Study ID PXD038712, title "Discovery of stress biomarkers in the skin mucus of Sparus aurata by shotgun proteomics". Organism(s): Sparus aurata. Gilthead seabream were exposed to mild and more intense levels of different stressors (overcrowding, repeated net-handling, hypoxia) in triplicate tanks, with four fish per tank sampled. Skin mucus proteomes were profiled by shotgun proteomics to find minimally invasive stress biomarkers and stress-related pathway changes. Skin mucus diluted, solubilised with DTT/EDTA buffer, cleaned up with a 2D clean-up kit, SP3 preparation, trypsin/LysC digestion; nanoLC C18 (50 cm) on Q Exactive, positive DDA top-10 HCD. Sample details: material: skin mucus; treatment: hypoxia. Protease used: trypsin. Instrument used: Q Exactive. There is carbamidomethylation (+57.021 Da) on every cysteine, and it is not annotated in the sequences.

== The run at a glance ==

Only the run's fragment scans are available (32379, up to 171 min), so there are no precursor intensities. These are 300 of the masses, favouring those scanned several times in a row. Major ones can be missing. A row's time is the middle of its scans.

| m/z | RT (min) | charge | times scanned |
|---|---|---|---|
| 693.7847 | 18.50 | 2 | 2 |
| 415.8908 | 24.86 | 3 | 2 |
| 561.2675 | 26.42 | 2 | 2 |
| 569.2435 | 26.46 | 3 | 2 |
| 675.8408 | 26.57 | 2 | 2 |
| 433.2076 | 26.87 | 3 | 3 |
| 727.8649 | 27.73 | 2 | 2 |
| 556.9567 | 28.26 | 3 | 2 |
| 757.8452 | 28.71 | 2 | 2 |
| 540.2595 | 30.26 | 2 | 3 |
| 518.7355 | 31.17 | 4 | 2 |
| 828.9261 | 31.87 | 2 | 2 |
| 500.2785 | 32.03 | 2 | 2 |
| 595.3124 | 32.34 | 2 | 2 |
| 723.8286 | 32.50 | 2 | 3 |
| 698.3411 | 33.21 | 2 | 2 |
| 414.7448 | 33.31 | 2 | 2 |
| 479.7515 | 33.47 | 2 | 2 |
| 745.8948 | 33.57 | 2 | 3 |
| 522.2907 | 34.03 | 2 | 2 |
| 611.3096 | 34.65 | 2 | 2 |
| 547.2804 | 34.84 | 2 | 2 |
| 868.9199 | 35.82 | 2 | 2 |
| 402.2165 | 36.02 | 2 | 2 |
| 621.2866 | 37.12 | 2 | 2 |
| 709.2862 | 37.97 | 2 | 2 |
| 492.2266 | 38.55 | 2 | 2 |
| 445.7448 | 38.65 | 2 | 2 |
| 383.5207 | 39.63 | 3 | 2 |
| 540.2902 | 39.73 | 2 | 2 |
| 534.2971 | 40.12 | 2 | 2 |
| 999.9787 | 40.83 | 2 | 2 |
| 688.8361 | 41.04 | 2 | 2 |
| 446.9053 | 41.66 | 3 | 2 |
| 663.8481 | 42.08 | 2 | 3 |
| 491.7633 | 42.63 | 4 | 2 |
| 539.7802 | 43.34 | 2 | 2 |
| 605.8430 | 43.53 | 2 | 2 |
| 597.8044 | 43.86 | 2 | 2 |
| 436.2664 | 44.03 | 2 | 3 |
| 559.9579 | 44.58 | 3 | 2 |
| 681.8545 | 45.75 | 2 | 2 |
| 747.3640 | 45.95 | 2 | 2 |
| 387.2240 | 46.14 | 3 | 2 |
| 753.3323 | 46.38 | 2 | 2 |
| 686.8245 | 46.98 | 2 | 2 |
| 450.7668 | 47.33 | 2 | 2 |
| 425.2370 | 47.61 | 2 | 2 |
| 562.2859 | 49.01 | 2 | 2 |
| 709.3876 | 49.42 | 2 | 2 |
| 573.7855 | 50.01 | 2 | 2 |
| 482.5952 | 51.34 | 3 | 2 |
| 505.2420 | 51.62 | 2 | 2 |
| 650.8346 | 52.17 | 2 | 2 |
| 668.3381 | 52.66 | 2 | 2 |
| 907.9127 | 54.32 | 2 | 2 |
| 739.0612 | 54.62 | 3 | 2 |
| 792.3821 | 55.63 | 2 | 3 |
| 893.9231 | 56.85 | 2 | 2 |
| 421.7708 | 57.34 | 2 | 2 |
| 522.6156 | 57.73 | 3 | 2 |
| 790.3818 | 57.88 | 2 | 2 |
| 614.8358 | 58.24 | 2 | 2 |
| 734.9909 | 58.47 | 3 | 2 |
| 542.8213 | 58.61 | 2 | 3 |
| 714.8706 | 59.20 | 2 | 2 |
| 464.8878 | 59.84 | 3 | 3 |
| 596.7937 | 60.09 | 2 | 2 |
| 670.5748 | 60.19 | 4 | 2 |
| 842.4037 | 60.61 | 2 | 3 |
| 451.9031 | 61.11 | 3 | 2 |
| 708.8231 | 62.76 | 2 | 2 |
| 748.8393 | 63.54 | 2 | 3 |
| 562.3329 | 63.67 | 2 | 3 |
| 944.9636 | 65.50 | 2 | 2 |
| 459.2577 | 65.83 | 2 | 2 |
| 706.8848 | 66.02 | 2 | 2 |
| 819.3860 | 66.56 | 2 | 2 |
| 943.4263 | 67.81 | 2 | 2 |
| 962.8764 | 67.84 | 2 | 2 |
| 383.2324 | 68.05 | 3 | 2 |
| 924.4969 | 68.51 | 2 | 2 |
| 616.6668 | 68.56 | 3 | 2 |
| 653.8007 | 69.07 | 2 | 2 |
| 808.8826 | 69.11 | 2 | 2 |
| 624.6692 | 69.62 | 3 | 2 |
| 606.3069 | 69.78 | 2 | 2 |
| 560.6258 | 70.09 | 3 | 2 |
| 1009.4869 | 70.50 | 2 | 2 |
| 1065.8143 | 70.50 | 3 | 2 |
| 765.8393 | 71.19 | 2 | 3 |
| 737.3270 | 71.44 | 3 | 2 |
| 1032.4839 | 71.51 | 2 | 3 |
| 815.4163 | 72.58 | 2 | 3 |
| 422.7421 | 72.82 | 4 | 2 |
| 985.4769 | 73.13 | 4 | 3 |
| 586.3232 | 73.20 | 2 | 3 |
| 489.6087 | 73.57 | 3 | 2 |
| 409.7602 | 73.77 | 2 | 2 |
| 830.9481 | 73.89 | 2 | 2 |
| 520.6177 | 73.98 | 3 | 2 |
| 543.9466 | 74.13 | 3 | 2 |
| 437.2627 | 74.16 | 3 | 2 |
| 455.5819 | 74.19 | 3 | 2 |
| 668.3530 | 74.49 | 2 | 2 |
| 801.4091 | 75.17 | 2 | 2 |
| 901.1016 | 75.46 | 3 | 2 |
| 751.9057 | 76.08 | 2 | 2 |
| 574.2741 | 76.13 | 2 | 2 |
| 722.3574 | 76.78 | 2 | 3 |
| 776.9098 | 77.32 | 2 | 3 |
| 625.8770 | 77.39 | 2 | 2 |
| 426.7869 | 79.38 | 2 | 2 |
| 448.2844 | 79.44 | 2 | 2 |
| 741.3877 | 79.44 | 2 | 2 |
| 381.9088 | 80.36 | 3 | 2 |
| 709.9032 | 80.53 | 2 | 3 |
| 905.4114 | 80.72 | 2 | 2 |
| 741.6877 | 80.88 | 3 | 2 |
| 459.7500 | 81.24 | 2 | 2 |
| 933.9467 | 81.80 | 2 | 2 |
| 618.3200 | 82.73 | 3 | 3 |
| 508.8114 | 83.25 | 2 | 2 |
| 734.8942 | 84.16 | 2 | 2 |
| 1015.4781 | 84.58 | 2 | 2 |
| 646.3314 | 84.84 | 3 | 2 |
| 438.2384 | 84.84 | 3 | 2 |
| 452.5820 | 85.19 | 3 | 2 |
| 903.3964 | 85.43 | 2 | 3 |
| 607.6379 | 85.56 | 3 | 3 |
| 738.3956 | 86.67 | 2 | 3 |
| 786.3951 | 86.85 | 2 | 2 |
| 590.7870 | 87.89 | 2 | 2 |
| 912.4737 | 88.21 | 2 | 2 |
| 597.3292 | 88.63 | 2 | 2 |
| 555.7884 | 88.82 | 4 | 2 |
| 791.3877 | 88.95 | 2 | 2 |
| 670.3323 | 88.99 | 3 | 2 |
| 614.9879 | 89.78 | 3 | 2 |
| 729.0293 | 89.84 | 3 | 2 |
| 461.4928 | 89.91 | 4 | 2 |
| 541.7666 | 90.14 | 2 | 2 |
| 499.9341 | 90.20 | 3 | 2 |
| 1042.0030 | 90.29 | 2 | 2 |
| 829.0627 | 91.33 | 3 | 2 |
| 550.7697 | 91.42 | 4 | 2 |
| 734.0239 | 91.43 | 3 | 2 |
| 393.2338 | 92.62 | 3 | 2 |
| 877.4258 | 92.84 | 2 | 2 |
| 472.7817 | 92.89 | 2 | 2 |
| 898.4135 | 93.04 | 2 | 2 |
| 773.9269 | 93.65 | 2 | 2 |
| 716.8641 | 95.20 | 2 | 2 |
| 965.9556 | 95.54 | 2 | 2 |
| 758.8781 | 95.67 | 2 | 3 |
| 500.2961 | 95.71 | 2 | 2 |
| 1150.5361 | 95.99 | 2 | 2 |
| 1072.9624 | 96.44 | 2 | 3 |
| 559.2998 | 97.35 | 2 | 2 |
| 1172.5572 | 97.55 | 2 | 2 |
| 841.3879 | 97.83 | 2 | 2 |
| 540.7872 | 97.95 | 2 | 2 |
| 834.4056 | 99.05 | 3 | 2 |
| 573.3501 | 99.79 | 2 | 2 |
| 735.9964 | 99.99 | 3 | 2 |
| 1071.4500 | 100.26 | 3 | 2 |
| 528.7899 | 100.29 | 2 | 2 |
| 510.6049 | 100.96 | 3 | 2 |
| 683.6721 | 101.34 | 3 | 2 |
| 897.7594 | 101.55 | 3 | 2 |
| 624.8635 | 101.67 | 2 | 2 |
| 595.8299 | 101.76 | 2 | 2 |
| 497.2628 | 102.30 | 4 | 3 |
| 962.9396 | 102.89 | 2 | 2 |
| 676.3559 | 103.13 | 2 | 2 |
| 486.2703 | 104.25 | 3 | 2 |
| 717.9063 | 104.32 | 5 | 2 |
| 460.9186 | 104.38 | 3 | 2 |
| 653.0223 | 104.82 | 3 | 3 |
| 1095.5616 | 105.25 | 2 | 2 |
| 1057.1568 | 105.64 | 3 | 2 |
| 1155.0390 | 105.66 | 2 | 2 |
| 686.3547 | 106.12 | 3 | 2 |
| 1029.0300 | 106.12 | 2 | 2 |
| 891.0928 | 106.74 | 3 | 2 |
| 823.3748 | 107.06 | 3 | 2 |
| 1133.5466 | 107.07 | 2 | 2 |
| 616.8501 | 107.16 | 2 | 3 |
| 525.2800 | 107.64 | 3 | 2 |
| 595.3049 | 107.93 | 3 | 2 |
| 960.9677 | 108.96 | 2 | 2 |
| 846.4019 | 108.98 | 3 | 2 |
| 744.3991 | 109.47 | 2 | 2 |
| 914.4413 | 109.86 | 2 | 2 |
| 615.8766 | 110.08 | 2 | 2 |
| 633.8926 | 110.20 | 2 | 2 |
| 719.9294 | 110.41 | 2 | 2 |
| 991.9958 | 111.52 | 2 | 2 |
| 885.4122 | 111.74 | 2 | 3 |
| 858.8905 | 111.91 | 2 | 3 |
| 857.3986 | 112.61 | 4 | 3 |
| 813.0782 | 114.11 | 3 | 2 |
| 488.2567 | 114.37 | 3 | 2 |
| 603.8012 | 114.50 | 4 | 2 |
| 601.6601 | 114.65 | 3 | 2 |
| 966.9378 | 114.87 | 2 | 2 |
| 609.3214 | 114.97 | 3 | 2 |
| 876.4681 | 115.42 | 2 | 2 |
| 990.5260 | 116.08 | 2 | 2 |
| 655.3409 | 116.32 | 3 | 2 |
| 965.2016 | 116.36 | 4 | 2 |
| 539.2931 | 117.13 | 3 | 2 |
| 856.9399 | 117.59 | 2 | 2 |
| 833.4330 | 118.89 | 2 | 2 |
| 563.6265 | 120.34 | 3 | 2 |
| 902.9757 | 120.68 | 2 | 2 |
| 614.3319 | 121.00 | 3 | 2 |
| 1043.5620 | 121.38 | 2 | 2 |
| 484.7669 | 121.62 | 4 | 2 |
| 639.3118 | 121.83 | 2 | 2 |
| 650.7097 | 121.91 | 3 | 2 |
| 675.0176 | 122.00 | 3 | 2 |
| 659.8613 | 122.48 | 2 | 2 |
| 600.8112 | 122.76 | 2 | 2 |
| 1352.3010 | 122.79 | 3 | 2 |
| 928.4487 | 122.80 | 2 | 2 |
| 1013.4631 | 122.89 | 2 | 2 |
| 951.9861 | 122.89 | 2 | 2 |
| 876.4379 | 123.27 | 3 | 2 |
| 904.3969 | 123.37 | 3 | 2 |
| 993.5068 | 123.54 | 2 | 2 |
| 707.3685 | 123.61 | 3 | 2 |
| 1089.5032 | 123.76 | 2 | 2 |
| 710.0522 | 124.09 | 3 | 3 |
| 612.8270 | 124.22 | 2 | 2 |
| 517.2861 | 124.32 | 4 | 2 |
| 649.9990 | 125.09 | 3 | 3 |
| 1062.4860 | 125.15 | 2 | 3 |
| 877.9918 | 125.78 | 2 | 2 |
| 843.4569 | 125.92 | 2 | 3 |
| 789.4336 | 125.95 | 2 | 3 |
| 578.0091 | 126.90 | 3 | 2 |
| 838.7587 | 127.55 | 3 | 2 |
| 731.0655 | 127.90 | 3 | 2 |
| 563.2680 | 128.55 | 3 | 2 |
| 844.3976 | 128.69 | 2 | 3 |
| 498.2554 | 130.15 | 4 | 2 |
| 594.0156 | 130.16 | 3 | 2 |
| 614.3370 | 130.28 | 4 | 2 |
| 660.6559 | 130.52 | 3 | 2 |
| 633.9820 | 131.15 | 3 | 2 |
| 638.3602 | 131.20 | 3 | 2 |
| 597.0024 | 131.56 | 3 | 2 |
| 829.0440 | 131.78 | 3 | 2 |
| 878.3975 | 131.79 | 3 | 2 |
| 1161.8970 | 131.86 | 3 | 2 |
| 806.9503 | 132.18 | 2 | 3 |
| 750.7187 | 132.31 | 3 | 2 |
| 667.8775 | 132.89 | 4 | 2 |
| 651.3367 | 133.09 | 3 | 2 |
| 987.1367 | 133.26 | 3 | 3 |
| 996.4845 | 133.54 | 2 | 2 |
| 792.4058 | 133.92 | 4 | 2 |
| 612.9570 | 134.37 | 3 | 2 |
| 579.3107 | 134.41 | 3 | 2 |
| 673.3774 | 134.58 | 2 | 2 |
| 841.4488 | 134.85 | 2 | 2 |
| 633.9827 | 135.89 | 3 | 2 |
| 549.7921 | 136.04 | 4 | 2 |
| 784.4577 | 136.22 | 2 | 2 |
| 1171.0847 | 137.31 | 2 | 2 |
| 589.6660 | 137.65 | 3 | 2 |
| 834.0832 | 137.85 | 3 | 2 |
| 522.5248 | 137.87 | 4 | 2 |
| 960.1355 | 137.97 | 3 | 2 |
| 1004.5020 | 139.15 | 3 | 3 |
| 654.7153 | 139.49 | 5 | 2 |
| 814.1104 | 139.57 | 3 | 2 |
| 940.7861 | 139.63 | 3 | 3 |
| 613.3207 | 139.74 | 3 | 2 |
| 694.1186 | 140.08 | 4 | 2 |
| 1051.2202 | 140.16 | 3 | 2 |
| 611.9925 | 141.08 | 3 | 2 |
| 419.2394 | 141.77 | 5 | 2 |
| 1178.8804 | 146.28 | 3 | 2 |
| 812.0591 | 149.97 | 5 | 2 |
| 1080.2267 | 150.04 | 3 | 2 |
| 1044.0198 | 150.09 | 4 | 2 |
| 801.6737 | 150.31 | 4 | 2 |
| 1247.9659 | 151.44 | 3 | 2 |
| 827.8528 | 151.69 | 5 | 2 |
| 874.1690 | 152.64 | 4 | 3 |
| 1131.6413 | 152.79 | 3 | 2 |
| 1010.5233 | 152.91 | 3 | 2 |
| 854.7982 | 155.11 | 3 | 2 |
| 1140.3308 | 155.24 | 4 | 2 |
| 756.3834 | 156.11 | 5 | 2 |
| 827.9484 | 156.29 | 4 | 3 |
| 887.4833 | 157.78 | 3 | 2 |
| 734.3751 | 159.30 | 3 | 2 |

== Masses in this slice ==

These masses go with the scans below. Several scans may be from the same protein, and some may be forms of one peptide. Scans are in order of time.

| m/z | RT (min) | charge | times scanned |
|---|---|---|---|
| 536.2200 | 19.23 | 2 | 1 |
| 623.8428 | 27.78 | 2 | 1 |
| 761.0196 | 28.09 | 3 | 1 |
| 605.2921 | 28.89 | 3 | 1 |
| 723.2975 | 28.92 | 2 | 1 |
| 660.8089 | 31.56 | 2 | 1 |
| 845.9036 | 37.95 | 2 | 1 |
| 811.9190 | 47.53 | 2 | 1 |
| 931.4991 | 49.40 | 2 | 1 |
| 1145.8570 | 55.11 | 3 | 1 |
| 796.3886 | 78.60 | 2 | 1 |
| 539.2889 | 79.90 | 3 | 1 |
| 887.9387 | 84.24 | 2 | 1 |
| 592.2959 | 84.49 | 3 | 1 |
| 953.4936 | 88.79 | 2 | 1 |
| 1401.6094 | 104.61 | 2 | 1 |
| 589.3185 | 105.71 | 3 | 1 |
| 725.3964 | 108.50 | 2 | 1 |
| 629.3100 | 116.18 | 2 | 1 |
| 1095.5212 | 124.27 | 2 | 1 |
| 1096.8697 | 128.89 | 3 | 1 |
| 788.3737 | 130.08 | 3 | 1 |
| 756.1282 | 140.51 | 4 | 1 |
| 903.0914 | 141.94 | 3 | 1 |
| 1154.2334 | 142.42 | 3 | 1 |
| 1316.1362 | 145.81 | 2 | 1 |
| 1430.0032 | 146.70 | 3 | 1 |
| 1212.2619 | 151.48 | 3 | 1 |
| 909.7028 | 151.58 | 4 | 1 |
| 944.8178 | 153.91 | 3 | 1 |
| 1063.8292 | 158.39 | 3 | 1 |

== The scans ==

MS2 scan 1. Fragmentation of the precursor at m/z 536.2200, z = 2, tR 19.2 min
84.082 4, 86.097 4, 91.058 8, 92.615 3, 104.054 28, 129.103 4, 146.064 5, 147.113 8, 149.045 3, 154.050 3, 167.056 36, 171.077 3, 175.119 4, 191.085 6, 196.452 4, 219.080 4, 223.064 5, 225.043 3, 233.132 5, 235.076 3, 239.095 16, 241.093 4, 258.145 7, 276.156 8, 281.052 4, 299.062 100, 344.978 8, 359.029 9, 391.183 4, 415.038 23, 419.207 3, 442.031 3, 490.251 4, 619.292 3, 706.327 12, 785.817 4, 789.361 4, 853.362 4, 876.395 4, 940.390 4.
Fragment matches: 84.082 (Imm-K-NH3); 104.054 (Imm-M); 129.103 (y1-H2O); 147.113 (y1); 191.085 (a2); 219.080 (b2); 258.145 (y2-H2O); 276.156 (y2); 391.183 (y3); 490.251 (y4); 619.292 (y5); 706.327 (y6); 789.361 (y7-CH4SO); 853.362 (y7); 876.395 (y8-CH4SO); 940.390 (y8)
Call: MSM[Oxidation]SEVDEK (confidence 99%)

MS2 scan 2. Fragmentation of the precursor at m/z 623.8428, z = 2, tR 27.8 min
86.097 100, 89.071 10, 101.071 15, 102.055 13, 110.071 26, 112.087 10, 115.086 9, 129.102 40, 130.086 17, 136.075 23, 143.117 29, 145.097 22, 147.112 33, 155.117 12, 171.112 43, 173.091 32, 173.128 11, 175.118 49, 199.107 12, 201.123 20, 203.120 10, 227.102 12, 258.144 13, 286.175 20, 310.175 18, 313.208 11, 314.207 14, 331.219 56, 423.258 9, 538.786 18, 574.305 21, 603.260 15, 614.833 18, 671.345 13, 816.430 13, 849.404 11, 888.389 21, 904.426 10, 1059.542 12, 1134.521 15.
Fragment matches: 86.097 (Imm-L/I); 102.055 (Imm-E); 112.087 (Imm-R-NH3); 143.117 (a2); 171.112 (b2); 175.118 (y1); 258.144 (b3); 313.208 (y2-H2O); 331.219 (y2); 538.786 (y9²⁺); 574.305 (y10²⁺); 614.833 (precursor-H2O²⁺); 671.345 (y5-NH3); 1059.542 (y9-NH3)
Call: VASSTLLEDRR (confidence 99%)

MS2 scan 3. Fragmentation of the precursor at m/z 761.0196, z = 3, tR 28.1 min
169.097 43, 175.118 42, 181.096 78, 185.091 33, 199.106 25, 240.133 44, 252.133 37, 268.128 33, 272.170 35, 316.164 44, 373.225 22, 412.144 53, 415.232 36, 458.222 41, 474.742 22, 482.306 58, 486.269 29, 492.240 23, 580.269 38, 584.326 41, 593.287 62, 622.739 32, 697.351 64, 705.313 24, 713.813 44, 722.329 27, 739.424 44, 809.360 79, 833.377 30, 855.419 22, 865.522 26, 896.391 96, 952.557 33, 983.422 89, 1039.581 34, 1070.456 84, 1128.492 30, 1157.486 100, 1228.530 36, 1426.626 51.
Fragment matches: none
Call: no reliable match

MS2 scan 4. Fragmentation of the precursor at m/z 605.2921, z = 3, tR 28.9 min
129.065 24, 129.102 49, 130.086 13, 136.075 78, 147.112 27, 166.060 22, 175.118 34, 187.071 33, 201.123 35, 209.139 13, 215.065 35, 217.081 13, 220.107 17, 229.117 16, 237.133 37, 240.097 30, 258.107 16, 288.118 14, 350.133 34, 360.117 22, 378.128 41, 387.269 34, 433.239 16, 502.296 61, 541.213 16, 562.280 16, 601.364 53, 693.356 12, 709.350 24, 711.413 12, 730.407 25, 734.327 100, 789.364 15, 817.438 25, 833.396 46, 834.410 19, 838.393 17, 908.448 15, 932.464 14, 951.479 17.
Fragment matches: 175.118 (y1); 209.139 (a2); 237.133 (b2); 387.269 (y3); 502.296 (y4); 601.364 (y5); 730.407 (y6); 789.364 (y14²⁺); 817.438 (y7); 932.464 (y8)
Call: VHSKEEGDDSEVDIVR (confidence 99%)

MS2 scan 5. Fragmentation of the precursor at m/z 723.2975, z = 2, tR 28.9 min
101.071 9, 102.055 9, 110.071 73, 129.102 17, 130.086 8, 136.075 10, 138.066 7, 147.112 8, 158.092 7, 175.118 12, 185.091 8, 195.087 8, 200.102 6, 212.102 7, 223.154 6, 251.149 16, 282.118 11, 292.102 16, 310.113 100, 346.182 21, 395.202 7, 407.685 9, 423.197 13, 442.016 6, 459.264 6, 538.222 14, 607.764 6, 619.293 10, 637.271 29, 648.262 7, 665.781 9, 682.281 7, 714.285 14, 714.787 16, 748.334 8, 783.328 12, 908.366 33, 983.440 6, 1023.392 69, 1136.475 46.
Fragment matches: 102.055 (Imm-E); 110.071 (Imm-H); 158.092 (y1-NH3); 175.118 (y1); 195.087 (int(GH)); 223.154 (int(HL-CO)); 251.149 (int(HL)); 282.118 (a3); 292.102 (b3-H2O); 310.113 (b3); 346.182 (y4); 395.202 (a4); 423.197 (b4); 459.264 (y5); 538.222 (b5); 619.293 (y6); 637.271 (y11²⁺); 665.781 (y12²⁺); 714.285 (precursor-H2O²⁺); 714.787 (precursor-NH3²⁺); 748.334 (y7); 908.366 (y8); 1023.392 (y9); 1136.475 (y10)
Call: DGHLDCECIGGGR (confidence 99%)

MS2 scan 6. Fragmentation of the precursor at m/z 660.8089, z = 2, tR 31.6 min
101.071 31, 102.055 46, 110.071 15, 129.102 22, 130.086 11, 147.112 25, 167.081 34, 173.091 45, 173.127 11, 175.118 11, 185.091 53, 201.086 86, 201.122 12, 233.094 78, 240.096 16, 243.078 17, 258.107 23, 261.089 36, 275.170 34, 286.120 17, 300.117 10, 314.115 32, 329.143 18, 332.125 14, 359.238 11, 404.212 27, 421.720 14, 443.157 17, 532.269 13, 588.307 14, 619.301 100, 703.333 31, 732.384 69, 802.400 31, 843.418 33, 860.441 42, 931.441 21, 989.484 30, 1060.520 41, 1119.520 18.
Fragment matches: 101.071 (Imm-Q); 102.055 (a1); 129.102 (y1-H2O); 130.086 (y1-NH3); 147.112 (y1); 173.091 (int(AE-CO)); 201.086 (int(AE)); 201.122 (y2-NH3); 233.094 (a2); 240.096 (int(EQ-H2O)); 243.078 (b2-H2O); 258.107 (int(EQ)); 261.089 (b2); 275.170 (y3); 314.115 (b3-H2O); 329.143 (int(AEQ)); 332.125 (b3); 404.212 (y4); 421.720 (y8-H2O²⁺); 443.157 (b4-H2O); 532.269 (y5); 619.301 (y6); 732.384 (y7); 843.418 (y8-NH3); 860.441 (y8); 989.484 (y9); 1060.520 (y10)
Call: EMAEQLSQEGAK (confidence 99%)

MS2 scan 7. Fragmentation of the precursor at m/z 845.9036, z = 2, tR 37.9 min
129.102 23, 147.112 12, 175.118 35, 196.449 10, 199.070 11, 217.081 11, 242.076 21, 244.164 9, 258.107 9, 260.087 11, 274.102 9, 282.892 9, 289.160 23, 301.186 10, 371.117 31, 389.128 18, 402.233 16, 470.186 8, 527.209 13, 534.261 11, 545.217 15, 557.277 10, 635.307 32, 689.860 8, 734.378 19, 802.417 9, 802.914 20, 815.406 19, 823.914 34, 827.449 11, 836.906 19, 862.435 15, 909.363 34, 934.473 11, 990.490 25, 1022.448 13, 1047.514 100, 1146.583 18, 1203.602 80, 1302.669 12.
Fragment matches: 175.118 (y1); 199.070 (int(SE-H2O)); 217.081 (int(SE)); 242.076 (b3-H2O); 260.087 (b3); 274.102 (int(GSE)); 371.117 (b4-H2O); 389.128 (b4); 470.186 (b5-H2O); 527.209 (b6-H2O); 534.261 (y5); 545.217 (b6); 635.307 (y6); 734.378 (y7); 862.435 (y8); 990.490 (y10); 1047.514 (y11); 1146.583 (y12); 1203.602 (y13); 1302.669 (y14)
Call: DGSEVGVGGAQVTGSNTR (confidence 99%)

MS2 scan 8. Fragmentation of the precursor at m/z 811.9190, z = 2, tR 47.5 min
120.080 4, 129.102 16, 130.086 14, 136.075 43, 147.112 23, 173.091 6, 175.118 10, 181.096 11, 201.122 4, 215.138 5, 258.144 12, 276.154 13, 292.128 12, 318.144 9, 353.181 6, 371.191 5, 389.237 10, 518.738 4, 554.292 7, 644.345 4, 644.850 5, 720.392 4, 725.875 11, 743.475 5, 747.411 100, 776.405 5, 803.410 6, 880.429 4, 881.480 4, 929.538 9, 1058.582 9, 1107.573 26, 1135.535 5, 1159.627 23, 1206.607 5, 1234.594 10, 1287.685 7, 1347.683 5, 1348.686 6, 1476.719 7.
Fragment matches: 129.102 (y1-H2O); 130.086 (y1-NH3); 136.075 (Imm-Y); 147.112 (y1); 173.091 (b2); 258.144 (y2-H2O); 276.154 (y2); 292.128 (int(YQ)); 318.144 (b3-H2O); 389.237 (y3); 518.738 (b9²⁺); 644.345 (y11²⁺); 644.850 (y11²⁺ isotope); 725.875 (y12²⁺); 743.475 (y6); 776.405 (y13²⁺); 803.410 (precursor-NH3²⁺); 929.538 (y8); 1058.582 (y9); 1135.535 (b10); 1159.627 (y10); 1206.607 (a11); 1234.594 (b11); 1287.685 (y11); 1347.683 (b12); 1348.686 (b12 isotope); 1476.719 (b13)
Call: ATYQTEADRVVLEK (confidence 99%)

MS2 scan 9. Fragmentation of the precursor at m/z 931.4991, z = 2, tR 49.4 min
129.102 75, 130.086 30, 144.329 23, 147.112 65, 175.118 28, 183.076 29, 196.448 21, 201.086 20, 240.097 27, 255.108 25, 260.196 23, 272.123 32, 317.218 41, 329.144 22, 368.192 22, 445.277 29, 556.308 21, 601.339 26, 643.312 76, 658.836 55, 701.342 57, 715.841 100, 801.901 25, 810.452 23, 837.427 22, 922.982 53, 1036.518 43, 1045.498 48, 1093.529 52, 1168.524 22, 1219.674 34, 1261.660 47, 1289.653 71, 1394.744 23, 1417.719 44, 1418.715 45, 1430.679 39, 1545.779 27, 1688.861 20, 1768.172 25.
Fragment matches: 129.102 (y1-H2O); 130.086 (y1-NH3); 147.112 (y1); 183.076 (b2-H2O); 201.086 (b2); 260.196 (y2); 272.123 (b3); 317.218 (y3); 329.144 (b4); 445.277 (y4); 556.308 (y5-NH3); 643.312 (b7); 801.901 (b18²⁺); 922.982 (precursor-NH3²⁺); 1036.518 (b12); 1093.529 (b13); 1219.674 (y13); 1261.660 (a15); 1289.653 (b15); 1417.719 (b16); 1418.715 (b16 isotope); 1545.779 (b17)
Call: [Acetyl]-SAAGSARPGPAAGPVQQGLK (confidence 99%)

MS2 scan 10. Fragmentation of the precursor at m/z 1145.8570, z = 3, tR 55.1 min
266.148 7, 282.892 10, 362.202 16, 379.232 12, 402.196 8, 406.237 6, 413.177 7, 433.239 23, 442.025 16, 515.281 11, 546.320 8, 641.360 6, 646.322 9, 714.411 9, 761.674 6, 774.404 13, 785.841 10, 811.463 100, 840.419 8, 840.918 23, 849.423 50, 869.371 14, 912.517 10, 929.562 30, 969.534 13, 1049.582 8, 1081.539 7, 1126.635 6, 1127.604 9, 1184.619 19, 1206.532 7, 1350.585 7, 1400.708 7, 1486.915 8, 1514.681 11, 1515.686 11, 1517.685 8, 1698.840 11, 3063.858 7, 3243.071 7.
Fragment matches: none
Call: unknown
Seems to contain ions of: TSGGVLSSSSNNDENNSSPGSGNTGGTGTPPAIASQK, charge 3, m/z 1145.52; its peaks: 362.202 (y3); 402.196 (b5); 433.239 (y4); 515.281 (b6); 714.411 (y7); 811.463 (y8); 912.517 (y9); 969.534 (y10); 1127.604 (y12); 1184.619 (y13)

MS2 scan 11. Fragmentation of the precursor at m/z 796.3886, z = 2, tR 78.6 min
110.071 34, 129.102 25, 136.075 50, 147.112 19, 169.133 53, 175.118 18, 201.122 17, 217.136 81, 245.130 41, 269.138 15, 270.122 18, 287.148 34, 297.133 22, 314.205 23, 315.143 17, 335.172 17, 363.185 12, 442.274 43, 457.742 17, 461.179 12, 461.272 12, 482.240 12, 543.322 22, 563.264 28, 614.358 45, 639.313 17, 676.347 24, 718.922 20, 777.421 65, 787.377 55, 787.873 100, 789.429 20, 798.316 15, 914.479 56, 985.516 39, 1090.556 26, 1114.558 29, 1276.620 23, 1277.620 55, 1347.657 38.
Fragment matches: 110.071 (Imm-H); 136.075 (Imm-Y); 175.118 (y1); 287.148 (a2); 297.133 (b2-H2O); 315.143 (b2); 442.274 (y4); 457.742 (y8²⁺); 461.179 (b3-NH3); 543.322 (y5); 614.358 (y6); 639.313 (y11²⁺); 777.421 (y7); 787.377 (precursor-H2O²⁺); 787.873 (precursor-NH3²⁺); 798.316 (b6-NH3); 914.479 (y8); 985.516 (y9); 1114.558 (y10); 1277.620 (y11)
Call: QWYEAHYATPLGR (confidence 99%)

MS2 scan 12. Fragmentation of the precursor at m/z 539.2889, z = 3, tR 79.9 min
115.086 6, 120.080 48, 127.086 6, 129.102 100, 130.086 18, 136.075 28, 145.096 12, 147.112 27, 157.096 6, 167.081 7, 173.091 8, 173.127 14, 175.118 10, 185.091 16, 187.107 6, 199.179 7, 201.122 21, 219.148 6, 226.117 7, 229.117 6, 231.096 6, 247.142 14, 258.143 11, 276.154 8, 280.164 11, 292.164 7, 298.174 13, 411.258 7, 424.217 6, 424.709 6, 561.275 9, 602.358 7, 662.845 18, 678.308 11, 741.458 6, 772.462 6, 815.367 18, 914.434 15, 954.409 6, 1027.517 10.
Fragment matches: 129.102 (y1-H2O); 130.086 (y1-NH3); 136.075 (Imm-Y); 147.112 (y1); 258.143 (y2-H2O); 276.154 (y2); 280.164 (int(PSI-H2O)); 292.164 (b2); 298.174 (int(PSI)); 411.258 (int(PSII)); 662.845 (y11²⁺); 678.308 (y5); 815.367 (y6); 914.434 (y7); 1027.517 (y8)
Call: KYPSIIVHCLEEK (confidence 99%)

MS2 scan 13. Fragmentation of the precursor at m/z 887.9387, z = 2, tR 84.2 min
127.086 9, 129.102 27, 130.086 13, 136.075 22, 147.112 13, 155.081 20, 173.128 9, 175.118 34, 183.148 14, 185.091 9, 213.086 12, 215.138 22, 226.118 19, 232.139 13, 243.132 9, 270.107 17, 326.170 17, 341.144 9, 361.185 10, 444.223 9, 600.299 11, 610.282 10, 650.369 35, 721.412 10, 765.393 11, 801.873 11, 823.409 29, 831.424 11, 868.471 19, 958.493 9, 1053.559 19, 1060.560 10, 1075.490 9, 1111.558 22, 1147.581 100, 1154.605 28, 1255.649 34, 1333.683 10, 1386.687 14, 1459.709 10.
Fragment matches: 127.086 (a2); 136.075 (Imm-Y); 155.081 (b2); 175.118 (y1); 226.118 (b3); 232.139 (y2); 444.223 (int(QFAP)); 650.369 (y6); 721.412 (y7); 868.471 (y8); 1053.559 (y10); 1154.605 (y11); 1255.649 (y12); 1386.687 (y13)
Call: GPAYMTTGQFAPHALGR (confidence 99%)

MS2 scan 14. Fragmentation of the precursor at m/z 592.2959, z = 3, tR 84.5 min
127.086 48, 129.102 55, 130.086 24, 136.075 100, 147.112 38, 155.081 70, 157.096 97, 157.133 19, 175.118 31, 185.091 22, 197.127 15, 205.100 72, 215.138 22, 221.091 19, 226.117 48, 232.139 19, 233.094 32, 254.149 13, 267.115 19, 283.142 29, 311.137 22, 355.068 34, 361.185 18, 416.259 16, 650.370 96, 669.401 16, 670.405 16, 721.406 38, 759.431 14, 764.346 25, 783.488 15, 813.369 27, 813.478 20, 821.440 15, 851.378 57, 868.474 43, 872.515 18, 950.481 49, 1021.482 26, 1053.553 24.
Same neutral mass as scan 13, in a different charge state and at about the same time. Shared peaks include scan 13's b2, b3, y1, y2, y6, y7, y8 and y10.
Fragment matches: 127.086 (a2); 136.075 (Imm-Y); 155.081 (b2); 175.118 (y1); 226.117 (b3); 232.139 (y2); 416.259 (y4); 650.370 (y6); 721.406 (y7); 868.474 (y8); 1053.553 (y10)
Call: GPAYMTTGQFAPHALGR (confidence 99%)

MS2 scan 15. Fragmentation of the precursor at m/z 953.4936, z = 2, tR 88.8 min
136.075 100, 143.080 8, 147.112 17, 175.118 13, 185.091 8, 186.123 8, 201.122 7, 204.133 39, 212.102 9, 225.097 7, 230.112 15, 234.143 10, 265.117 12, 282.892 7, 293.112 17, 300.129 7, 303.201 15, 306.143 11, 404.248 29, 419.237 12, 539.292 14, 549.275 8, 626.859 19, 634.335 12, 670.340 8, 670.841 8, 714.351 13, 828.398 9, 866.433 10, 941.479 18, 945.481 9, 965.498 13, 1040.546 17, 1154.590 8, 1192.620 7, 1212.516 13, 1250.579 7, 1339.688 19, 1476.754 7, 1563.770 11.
Fragment matches: 136.075 (Imm-Y); 147.112 (y1); 186.123 (y2-H2O); 201.122 (int(LS)); 204.133 (y2); 212.102 (b3-H2O); 225.097 (int(SH)); 230.112 (b3); 265.117 (int(YT)); 300.129 (int(NNA)); 303.201 (y3); 404.248 (y4); 549.275 (b6-H2O); 670.340 (b13²⁺); 670.841 (b13²⁺ isotope); 714.351 (b7); 828.398 (b8); 866.433 (y8); 941.479 (b9); 965.498 (y9); 1040.546 (b10); 1154.590 (b11); 1192.620 (y11); 1476.754 (y13); 1563.770 (y14)
Call: GATLSHFNIVNNAYTVGK (confidence 99%)

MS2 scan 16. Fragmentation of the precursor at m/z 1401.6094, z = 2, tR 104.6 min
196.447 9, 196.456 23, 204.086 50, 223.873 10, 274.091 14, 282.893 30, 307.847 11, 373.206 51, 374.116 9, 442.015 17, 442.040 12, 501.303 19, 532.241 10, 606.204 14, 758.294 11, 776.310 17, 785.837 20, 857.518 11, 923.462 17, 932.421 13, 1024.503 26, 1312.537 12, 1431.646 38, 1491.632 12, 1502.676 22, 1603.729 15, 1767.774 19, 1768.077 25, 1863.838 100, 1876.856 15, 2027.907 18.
Fragment matches: 373.206 (y3); 374.116 (int(EED)); 501.303 (y4); 532.241 (b5); 758.294 (b7-H2O); 776.310 (b7); 923.462 (y7); 932.421 (y15²⁺); 1024.503 (y8); 1431.646 (y11); 1502.676 (y12); 1603.729 (y13); 1863.838 (y15)
Call: GLMTEEDYPYTAYEDTCVYKPEK (confidence 90%)

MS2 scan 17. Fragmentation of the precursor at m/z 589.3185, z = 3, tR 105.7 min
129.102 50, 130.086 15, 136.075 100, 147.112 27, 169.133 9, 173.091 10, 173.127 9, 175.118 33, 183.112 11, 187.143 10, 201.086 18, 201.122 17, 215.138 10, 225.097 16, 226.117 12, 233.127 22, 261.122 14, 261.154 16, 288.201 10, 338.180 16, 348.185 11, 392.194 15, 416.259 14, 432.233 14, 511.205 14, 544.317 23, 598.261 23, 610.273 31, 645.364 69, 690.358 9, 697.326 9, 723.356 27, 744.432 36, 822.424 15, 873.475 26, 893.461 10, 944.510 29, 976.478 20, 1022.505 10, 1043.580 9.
Fragment matches: 173.091 (int(AE-CO)); 173.127 (int(VT-CO)); 175.118 (y1); 183.112 (int(VT-H2O)); 201.086 (int(AE)); 201.122 (int(VT)); 288.201 (y2); 416.259 (y3); 511.205 (b4); 544.317 (y4); 610.273 (b5); 645.364 (y5); 723.356 (b6); 744.432 (y6); 822.424 (b7); 873.475 (y7); 893.461 (b8); 944.510 (y8); 1022.505 (b9); 1043.580 (y9)
Call: MQHNVLVAEVTQQLR (confidence 99%)

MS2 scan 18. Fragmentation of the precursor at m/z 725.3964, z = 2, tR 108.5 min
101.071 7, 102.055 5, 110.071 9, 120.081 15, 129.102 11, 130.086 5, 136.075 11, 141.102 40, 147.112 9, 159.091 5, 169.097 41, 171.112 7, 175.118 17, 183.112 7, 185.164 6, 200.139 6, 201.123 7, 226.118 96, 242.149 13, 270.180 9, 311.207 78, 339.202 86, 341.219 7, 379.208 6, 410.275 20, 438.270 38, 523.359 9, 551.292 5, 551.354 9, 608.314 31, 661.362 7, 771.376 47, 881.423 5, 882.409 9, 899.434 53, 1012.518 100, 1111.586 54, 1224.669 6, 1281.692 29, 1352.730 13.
Fragment matches: 101.071 (Imm-Q); 120.081 (Imm-F); 136.075 (Imm-Y); 141.102 (a2); 169.097 (b2); 171.112 (int(GL)); 175.118 (y1); 226.118 (b3); 242.149 (int(LQ)); 270.180 (int(GLV)); 311.207 (a4); 339.202 (b4); 341.219 (int(VLQ)); 379.208 (y3); 410.275 (a5); 438.270 (b5); 523.359 (a6); 551.292 (y5); 551.354 (b6); 608.314 (y6); 771.376 (y7); 881.423 (y8-H2O); 882.409 (y8-NH3); 899.434 (y8); 1012.518 (y9); 1111.586 (y10); 1224.669 (y11); 1281.692 (y12); 1352.730 (y13)
Call: PAGLVLQYGTAGFR (confidence 99%)

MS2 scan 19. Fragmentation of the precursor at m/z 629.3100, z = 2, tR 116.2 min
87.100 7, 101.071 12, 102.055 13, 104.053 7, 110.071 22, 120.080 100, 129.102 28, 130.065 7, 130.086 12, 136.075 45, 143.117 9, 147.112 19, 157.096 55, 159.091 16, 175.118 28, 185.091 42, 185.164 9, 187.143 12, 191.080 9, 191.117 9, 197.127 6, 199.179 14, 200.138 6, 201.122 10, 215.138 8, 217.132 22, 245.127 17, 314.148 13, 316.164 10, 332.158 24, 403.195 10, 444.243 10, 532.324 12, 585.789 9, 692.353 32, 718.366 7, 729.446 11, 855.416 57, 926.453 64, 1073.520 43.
Fragment matches: 104.053 (Imm-M); 120.080 (Imm-F); 136.075 (Imm-Y); 157.096 (a2); 175.118 (y1); 185.091 (b2); 217.132 (int(PF-CO)); 245.127 (int(PF)); 314.148 (b3-H2O); 316.164 (int(PFA)); 332.158 (b3); 403.195 (b4); 532.324 (y4); 585.789 (y9²⁺); 692.353 (y5); 855.416 (y6); 926.453 (y7); 1073.520 (y8)
Call: SPFAYCMLIR (confidence 99%)

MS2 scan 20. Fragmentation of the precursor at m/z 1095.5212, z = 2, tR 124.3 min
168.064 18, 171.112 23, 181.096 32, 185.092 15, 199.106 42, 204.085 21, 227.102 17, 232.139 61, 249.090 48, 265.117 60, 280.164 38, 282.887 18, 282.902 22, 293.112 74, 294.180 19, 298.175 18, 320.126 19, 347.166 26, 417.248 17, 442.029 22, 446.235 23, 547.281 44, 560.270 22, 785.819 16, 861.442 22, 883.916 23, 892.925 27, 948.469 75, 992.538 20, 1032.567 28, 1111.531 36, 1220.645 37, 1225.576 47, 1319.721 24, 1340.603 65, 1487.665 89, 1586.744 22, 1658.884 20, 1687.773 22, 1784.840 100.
Fragment matches: 171.112 (int(PT-CO)); 181.096 (int(PT-H2O)); 199.106 (int(PT)); 232.139 (y2); 265.117 (a2); 280.164 (int(PTV-H2O)); 293.112 (b2); 298.175 (int(PTV)); 347.166 (y3); 446.235 (y4); 547.281 (y5); 560.270 (int(PTVFD)); 861.442 (y8); 883.916 (y16-H2O²⁺); 892.925 (y16²⁺); 948.469 (y9); 1111.531 (y10); 1225.576 (y11); 1340.603 (y12); 1487.665 (y13); 1586.744 (y14); 1687.773 (y15); 1784.840 (y16)
Call: EYIPTVFDNYSSQVTVDGR (confidence 99%)

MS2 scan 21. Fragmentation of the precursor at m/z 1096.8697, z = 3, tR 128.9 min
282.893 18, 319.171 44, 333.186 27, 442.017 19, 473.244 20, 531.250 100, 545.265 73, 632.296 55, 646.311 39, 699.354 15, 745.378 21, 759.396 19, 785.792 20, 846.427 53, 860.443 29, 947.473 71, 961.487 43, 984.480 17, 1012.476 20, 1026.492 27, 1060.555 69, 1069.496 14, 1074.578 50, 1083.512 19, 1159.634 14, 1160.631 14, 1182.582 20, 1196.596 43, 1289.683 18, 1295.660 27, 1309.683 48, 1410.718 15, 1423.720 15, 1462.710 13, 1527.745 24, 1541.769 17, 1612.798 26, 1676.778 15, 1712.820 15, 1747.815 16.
Fragment matches: 319.171 (y3); 473.244 (b4); 531.250 (y5); 632.296 (y6); 745.378 (y7); 846.427 (y8); 947.473 (y9); 1026.492 (b9); 1060.555 (y10); 1083.512 (b10); 1159.634 (y11); 1160.631 (y11 isotope); 1196.596 (b11); 1309.683 (b12); 1410.718 (b13); 1541.769 (b14); 1612.798 (b15); 1676.778 (y15); 1747.815 (y16)
Call: TRTNPENNVGLITMANNCEVLTTLTPDSGR (confidence 99%)

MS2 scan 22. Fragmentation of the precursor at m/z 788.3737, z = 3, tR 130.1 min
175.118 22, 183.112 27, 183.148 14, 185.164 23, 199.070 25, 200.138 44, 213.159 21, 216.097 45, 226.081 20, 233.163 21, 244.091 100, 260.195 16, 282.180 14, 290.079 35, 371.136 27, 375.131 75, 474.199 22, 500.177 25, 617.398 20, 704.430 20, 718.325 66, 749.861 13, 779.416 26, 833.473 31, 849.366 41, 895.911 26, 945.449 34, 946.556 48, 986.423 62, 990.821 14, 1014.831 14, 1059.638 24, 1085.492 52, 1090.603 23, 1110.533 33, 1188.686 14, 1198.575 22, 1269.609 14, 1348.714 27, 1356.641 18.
Fragment matches: 175.118 (y1); 185.164 (int(IV-CO)); 213.159 (int(IV)); 216.097 (a2); 226.081 (b2-H2O); 244.091 (b2); 375.131 (b3); 474.199 (b4); 718.325 (y6); 749.861 (y14²⁺); 849.366 (y7); 895.911 (y16²⁺); 945.449 (y17²⁺); 986.423 (y8); 1085.492 (y9); 1198.575 (y10); 1269.609 (y11); 1356.641 (y12)
Call: NEMVVYEAASAIVHMPNCTAR (confidence 90%)

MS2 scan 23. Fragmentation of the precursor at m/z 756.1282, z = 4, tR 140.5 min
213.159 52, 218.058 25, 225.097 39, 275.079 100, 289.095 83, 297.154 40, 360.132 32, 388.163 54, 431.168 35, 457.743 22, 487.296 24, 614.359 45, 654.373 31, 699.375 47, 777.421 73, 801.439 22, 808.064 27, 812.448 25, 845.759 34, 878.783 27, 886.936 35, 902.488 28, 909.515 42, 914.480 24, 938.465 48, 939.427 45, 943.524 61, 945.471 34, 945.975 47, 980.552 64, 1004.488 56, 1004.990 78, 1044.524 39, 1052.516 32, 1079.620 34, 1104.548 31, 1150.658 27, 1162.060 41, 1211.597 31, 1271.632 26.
Against scan 11, the neutral mass is about 1429.72 Da heavier. Recurring here: scan 11's y6, y7, y8 and y8²⁺.
Fragment matches: 213.159 (int(IV)); 275.079 (b2); 388.163 (b3); 457.743 (y8²⁺); 614.359 (y6); 699.375 (b6); 777.421 (y7); 808.064 (y20³⁺); 845.759 (y21³⁺); 878.783 (y22³⁺); 914.480 (y8); 945.471 (b15-H2O²⁺); 945.975 (b15-H2O²⁺ isotope); 1004.488 (y16²⁺); 1004.990 (y16²⁺ isotope); 1052.516 (y17-NH3²⁺); 1104.548 (y18²⁺); 1162.060 (y19²⁺); 1211.597 (y20²⁺)
Call: NCIVLVDSLPYRQWYEAHYATPLGR (confidence 90%)

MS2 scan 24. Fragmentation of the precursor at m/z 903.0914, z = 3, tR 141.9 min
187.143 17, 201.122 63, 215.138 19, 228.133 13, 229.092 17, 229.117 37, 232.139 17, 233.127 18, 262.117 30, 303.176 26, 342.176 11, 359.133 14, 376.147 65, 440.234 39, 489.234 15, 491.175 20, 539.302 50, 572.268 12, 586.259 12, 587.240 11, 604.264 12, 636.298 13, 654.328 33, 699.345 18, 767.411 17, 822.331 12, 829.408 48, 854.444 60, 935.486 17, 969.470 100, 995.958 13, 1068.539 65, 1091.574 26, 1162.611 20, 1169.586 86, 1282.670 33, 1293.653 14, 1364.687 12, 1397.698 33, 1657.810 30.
Fragment matches: 201.122 (a2); 228.133 (int(NL)); 229.092 (int(NN)); 229.117 (b2); 232.139 (y2); 262.117 (int(FN)); 303.176 (y3); 342.176 (int(NNL)); 376.147 (int(DPY)); 440.234 (y4); 489.234 (int(PYDL)); 491.175 (int(DPYD)); 539.302 (y5); 586.259 (b5-H2O); 587.240 (b5-NH3); 604.264 (b5); 654.328 (y6); 699.345 (y13²⁺); 767.411 (y7); 829.408 (y15²⁺); 854.444 (y8); 969.470 (y9); 995.958 (y18²⁺); 1068.539 (y10); 1169.586 (y11); 1282.670 (y12); 1397.698 (y13); 1657.810 (y15)
Call: EVFNNLSMDPYDLTVDSLDVHAGR (confidence 99%)
Another precursor seems to contribute: TIVGAAMAGVSVLSLCEK, charge 2, m/z 903.48; its peaks: 215.138 (b2); 636.298 (y5); 935.486 (y8); 1091.574 (y10); 1162.611 (y11); 1293.653 (y12); 1364.687 (y13)

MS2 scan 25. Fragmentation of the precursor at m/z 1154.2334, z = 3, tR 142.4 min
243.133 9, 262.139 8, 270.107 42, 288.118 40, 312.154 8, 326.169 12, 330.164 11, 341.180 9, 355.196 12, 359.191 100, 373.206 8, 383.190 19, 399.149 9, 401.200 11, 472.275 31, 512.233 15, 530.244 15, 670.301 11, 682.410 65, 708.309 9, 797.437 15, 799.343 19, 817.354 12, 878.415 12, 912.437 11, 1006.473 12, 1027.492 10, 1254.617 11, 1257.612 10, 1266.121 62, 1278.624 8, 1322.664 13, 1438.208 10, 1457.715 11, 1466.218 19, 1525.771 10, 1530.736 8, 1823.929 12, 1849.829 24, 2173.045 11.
Fragment matches: 243.133 (int(LE)); 262.139 (y2); 270.107 (b3-H2O); 288.118 (b3); 312.154 (int(ESL-H2O)); 326.169 (int(DPI)); 330.164 (int(ESL)); 341.180 (y3-H2O); 359.191 (y3); 373.206 (a4); 383.190 (b4-H2O); 401.200 (b4); 472.275 (y4); 512.233 (b5-H2O); 530.244 (b5); 670.301 (b7-H2O); 682.410 (y6); 708.309 (int(PAELCH)); 797.437 (y7); 799.343 (b8-H2O); 817.354 (b8); 1027.492 (b10); 1254.617 (y11); 1257.612 (y23-NH3²⁺); 1266.121 (y23²⁺); 1322.664 (y24²⁺); 1457.715 (y27-NH3²⁺); 1466.218 (y27²⁺); 1525.771 (y14); 1530.736 (y28²⁺); 1823.929 (y17)
Call: AESLEGTEIPAELCHGIQGTLNLDDDPILPDK (confidence 90%)

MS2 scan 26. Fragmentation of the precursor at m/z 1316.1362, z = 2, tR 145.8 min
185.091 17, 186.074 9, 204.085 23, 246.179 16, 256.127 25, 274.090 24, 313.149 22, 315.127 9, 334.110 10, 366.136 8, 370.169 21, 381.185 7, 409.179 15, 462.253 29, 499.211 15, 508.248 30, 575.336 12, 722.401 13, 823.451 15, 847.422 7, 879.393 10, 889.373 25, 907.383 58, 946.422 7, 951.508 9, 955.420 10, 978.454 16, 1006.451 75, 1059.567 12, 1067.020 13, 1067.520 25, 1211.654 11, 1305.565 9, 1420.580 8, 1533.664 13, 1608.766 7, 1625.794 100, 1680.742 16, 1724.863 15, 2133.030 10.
Fragment matches: none
Call: none found

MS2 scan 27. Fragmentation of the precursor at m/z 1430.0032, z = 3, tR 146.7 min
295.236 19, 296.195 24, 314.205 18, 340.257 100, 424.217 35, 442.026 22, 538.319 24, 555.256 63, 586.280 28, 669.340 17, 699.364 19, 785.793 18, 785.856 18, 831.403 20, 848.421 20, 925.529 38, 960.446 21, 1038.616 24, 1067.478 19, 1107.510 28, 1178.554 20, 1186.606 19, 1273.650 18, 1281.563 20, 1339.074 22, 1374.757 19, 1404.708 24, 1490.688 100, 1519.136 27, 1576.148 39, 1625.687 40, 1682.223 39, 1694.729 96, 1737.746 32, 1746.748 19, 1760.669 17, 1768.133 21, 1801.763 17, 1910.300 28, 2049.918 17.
Fragment matches: 296.195 (int(LLS-H2O)); 314.205 (int(LLS)); 340.257 (b3); 424.217 (y3); 555.256 (y4); 831.403 (y6); 925.529 (b8); 960.446 (y7); 1038.616 (b9); 1107.510 (y8); 1178.554 (y9); 1281.563 (y22²⁺); 1339.074 (y23²⁺); 1490.688 (y12); 1576.148 (y27²⁺); 1625.687 (y28²⁺); 1682.223 (y29²⁺); 1737.746 (y30-NH3²⁺); 1801.763 (y31-NH3²⁺); 2049.918 (y18)
Call: LLLLSEQQLVDCAQDFNNHGCN[Deamidated]GGLPSQAFEYIMYNK (confidence 70%)

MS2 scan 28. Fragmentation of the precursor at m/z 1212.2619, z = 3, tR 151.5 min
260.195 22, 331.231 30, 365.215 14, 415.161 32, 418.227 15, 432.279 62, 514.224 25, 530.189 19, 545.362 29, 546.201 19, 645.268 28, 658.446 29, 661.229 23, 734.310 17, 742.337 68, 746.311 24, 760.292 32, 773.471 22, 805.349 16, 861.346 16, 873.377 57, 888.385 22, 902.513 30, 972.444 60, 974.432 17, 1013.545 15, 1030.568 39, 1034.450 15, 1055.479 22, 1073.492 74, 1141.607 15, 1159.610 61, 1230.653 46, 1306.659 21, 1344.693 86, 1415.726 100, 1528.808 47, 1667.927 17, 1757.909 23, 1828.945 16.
Fragment matches: 260.195 (y2); 331.231 (y3); 415.161 (int(PMGE)); 432.279 (y4); 514.224 (int(PTWE)); 545.362 (y5); 546.201 (int(PMGEM)); 645.268 (int(PMGEMV)); 658.446 (y6); 734.310 (int(PTWEGY)); 742.337 (b7); 773.471 (y7); 873.377 (b8); 902.513 (y8); 972.444 (b9); 1013.545 (y9-NH3); 1030.568 (y9); 1055.479 (b10-H2O); 1073.492 (b10); 1141.607 (y10-H2O); 1159.610 (y10); 1230.653 (y11); 1344.693 (y12); 1415.726 (y13); 1528.808 (y14); 1757.909 (y16); 1828.945 (y17)
Call: LVDPMGEMVTPTWEGYATQLANAEQEDLLTALK (confidence 99%)

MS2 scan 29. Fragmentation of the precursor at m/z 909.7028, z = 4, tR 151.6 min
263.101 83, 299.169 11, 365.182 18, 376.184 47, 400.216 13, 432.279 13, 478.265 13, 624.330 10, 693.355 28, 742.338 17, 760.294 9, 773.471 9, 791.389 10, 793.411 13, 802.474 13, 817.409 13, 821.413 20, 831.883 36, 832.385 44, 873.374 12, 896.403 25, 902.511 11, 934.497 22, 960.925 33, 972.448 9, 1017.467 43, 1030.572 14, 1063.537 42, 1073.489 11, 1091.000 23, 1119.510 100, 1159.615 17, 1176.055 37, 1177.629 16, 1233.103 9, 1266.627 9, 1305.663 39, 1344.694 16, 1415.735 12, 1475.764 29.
Fragment matches: 432.279 (y4); 742.338 (b7); 773.471 (y7); 873.374 (b8); 902.511 (y8); 972.448 (b9); 1030.572 (y9); 1073.489 (b10); 1159.615 (y10); 1233.103 (y22²⁺); 1344.694 (y12); 1415.735 (y13)
Call: LVDPMGEMVTPTWEGYATQLANAEQEDLLTALK with an M+1 precursor (confidence 90%)

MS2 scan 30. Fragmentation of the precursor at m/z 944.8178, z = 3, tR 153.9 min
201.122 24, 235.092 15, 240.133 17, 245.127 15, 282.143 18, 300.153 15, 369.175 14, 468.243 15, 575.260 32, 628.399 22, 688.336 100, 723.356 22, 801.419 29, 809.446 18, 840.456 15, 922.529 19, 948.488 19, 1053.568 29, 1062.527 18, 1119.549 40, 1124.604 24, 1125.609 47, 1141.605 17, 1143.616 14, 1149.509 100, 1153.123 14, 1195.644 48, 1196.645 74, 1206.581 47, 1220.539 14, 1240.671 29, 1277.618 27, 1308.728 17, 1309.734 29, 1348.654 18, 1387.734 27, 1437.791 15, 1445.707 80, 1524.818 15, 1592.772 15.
Fragment matches: 240.133 (int(PAA)); 245.127 (b2); 468.243 (int(PLEQ)); 688.336 (y5); 723.356 (y13²⁺); 801.419 (y6); 840.456 (b7); 948.488 (y7); 1062.527 (y8); 1119.549 (y9); 1141.605 (b10); 1206.581 (y10); 1240.671 (b11); 1277.618 (y11); 1348.654 (y12); 1387.734 (b12); 1445.707 (y13); 1592.772 (y14)
Call: PFKPLEQLMGVFPAASGNFLPETWR (confidence 99%)

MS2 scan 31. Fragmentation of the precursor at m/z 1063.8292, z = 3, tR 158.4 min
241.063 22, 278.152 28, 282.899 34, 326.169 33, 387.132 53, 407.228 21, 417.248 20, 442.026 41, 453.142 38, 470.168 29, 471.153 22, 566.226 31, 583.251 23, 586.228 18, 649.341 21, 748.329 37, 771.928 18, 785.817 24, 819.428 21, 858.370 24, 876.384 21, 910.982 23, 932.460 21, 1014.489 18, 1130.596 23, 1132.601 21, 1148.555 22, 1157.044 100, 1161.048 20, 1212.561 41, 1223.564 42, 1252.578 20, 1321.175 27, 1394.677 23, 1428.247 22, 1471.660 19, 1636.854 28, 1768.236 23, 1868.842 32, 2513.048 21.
Fragment matches: none
Call: no confident match

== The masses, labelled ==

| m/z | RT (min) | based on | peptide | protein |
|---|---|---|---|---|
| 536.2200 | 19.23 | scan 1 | MSM[Oxidation]SEVDEK | AMPD3 |
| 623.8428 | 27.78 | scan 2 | VASSTLLEDRR | USO1 |
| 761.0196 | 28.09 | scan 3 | no label | - |
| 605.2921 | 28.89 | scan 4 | VHSKEEGDDSEVDIVR | PHPT1 |
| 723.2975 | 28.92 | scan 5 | DGHLDCECIGGGR | PHPT1 |
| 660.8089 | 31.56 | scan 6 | EMAEQLSQEGAK | AMPD3 |
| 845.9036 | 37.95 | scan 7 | DGSEVGVGGAQVTGSNTR | CUL3 |
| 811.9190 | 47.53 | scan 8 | ATYQTEADRVVLEK | AMPD3 |
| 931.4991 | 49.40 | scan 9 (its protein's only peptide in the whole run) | [Acetyl]-SAAGSARPGPAAGPVQQGLK | IPO9 (rests on one peptide) |
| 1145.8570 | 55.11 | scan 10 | no label | - |
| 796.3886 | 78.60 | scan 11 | QWYEAHYATPLGR | RPS8 |
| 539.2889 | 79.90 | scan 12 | KYPSIIVHCLEEK | XRN2 |
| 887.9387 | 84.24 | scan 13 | GPAYMTTGQFAPHALGR | XRN2 |
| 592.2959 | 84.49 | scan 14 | GPAYMTTGQFAPHALGR | XRN2 |
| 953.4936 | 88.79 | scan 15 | GATLSHFNIVNNAYTVGK | ACSF2 |
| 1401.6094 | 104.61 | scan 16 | GLMTEEDYPYTAYEDTCVYKPEK | CTSH |
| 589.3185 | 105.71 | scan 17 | MQHNVLVAEVTQQLR | CUL3 |
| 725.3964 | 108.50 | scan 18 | PAGLVLQYGTAGFR | PGM3 |
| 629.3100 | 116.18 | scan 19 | SPFAYCMLIR | COPG2 |
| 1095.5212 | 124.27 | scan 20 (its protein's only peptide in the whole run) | EYIPTVFDNYSSQVTVDGR | RHOG (rests on one peptide) |
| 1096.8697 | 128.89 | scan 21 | TRTNPENNVGLITMANNCEVLTTLTPDSGR | PSMD4 |
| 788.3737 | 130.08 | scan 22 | NEMVVYEAASAIVHMPNCTAR | COPG2 |
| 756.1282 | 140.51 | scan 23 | NCIVLVDSLPYRQWYEAHYATPLGR | RPS8 |
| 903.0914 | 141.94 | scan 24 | EVFNNLSMDPYDLTVDSLDVHAGR | AMPD3 |
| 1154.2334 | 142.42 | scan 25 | AESLEGTEIPAELCHGIQGTLNLDDDPILPDK | XRN2 |
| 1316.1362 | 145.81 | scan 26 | no label | - |
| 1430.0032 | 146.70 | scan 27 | LLLLSEQQLVDCAQDFNNHGCN[Deamidated]GGLPSQAFEYIMYNK (uncertain) | CTSH, if the peptide is right |
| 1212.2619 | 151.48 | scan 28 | LVDPMGEMVTPTWEGYATQLANAEQEDLLTALK | PGM3 |
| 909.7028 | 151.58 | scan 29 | LVDPMGEMVTPTWEGYATQLANAEQEDLLTALK with an M+1 precursor | PGM3 |
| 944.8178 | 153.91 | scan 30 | PFKPLEQLMGVFPAASGNFLPETWR | XRN2 |
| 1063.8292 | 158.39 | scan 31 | no label | - |

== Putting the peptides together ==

- Scans 1, 6, 8 and 24: 4 peptides of AMP deaminase (AMPD3, A0A671TUS2). These scans cover residues 24-32, 78-89, 341-354 and 363-386 of its 782 residues.
- Scans 4 and 5: 2 peptides of 14 kDa phosphohistidine phosphatase (PHPT1, A0A671YVG0). These scans cover residues 32-47 and 69-81 of its 128 residues.
- Scans 7 and 17: 2 peptides of Cullin 3 (CUL3, A0A671Y0C1). These scans cover residues 574-591 and 720-734 of its 771 residues.
- Scans 11 and 23: 2 peptides of 40S ribosomal protein S8 (RPS8, A0A671WHK1). These scans cover residues 129-153 of its 238 residues.
- Scans 12, 13, 14, 25 and 30: 4 peptides of 5'-3' exoribonuclease (XRN2, A0A671WZZ8). These scans cover residues 13-25, 432-448, 603-627 and 714-745 of its 971 residues.
- Scans 18, 28 and 29: 2 peptides of Phosphoacetylglucosamine mutase (PGM3, A0A671X0C9). These scans cover residues 18-31 and 77-109 of its 546 residues.
- Scans 19 and 22: 2 peptides of Coatomer subunit gamma (COPG2, A0A671Z1E9). These scans cover residues 225-234 and 263-283 of its 873 residues.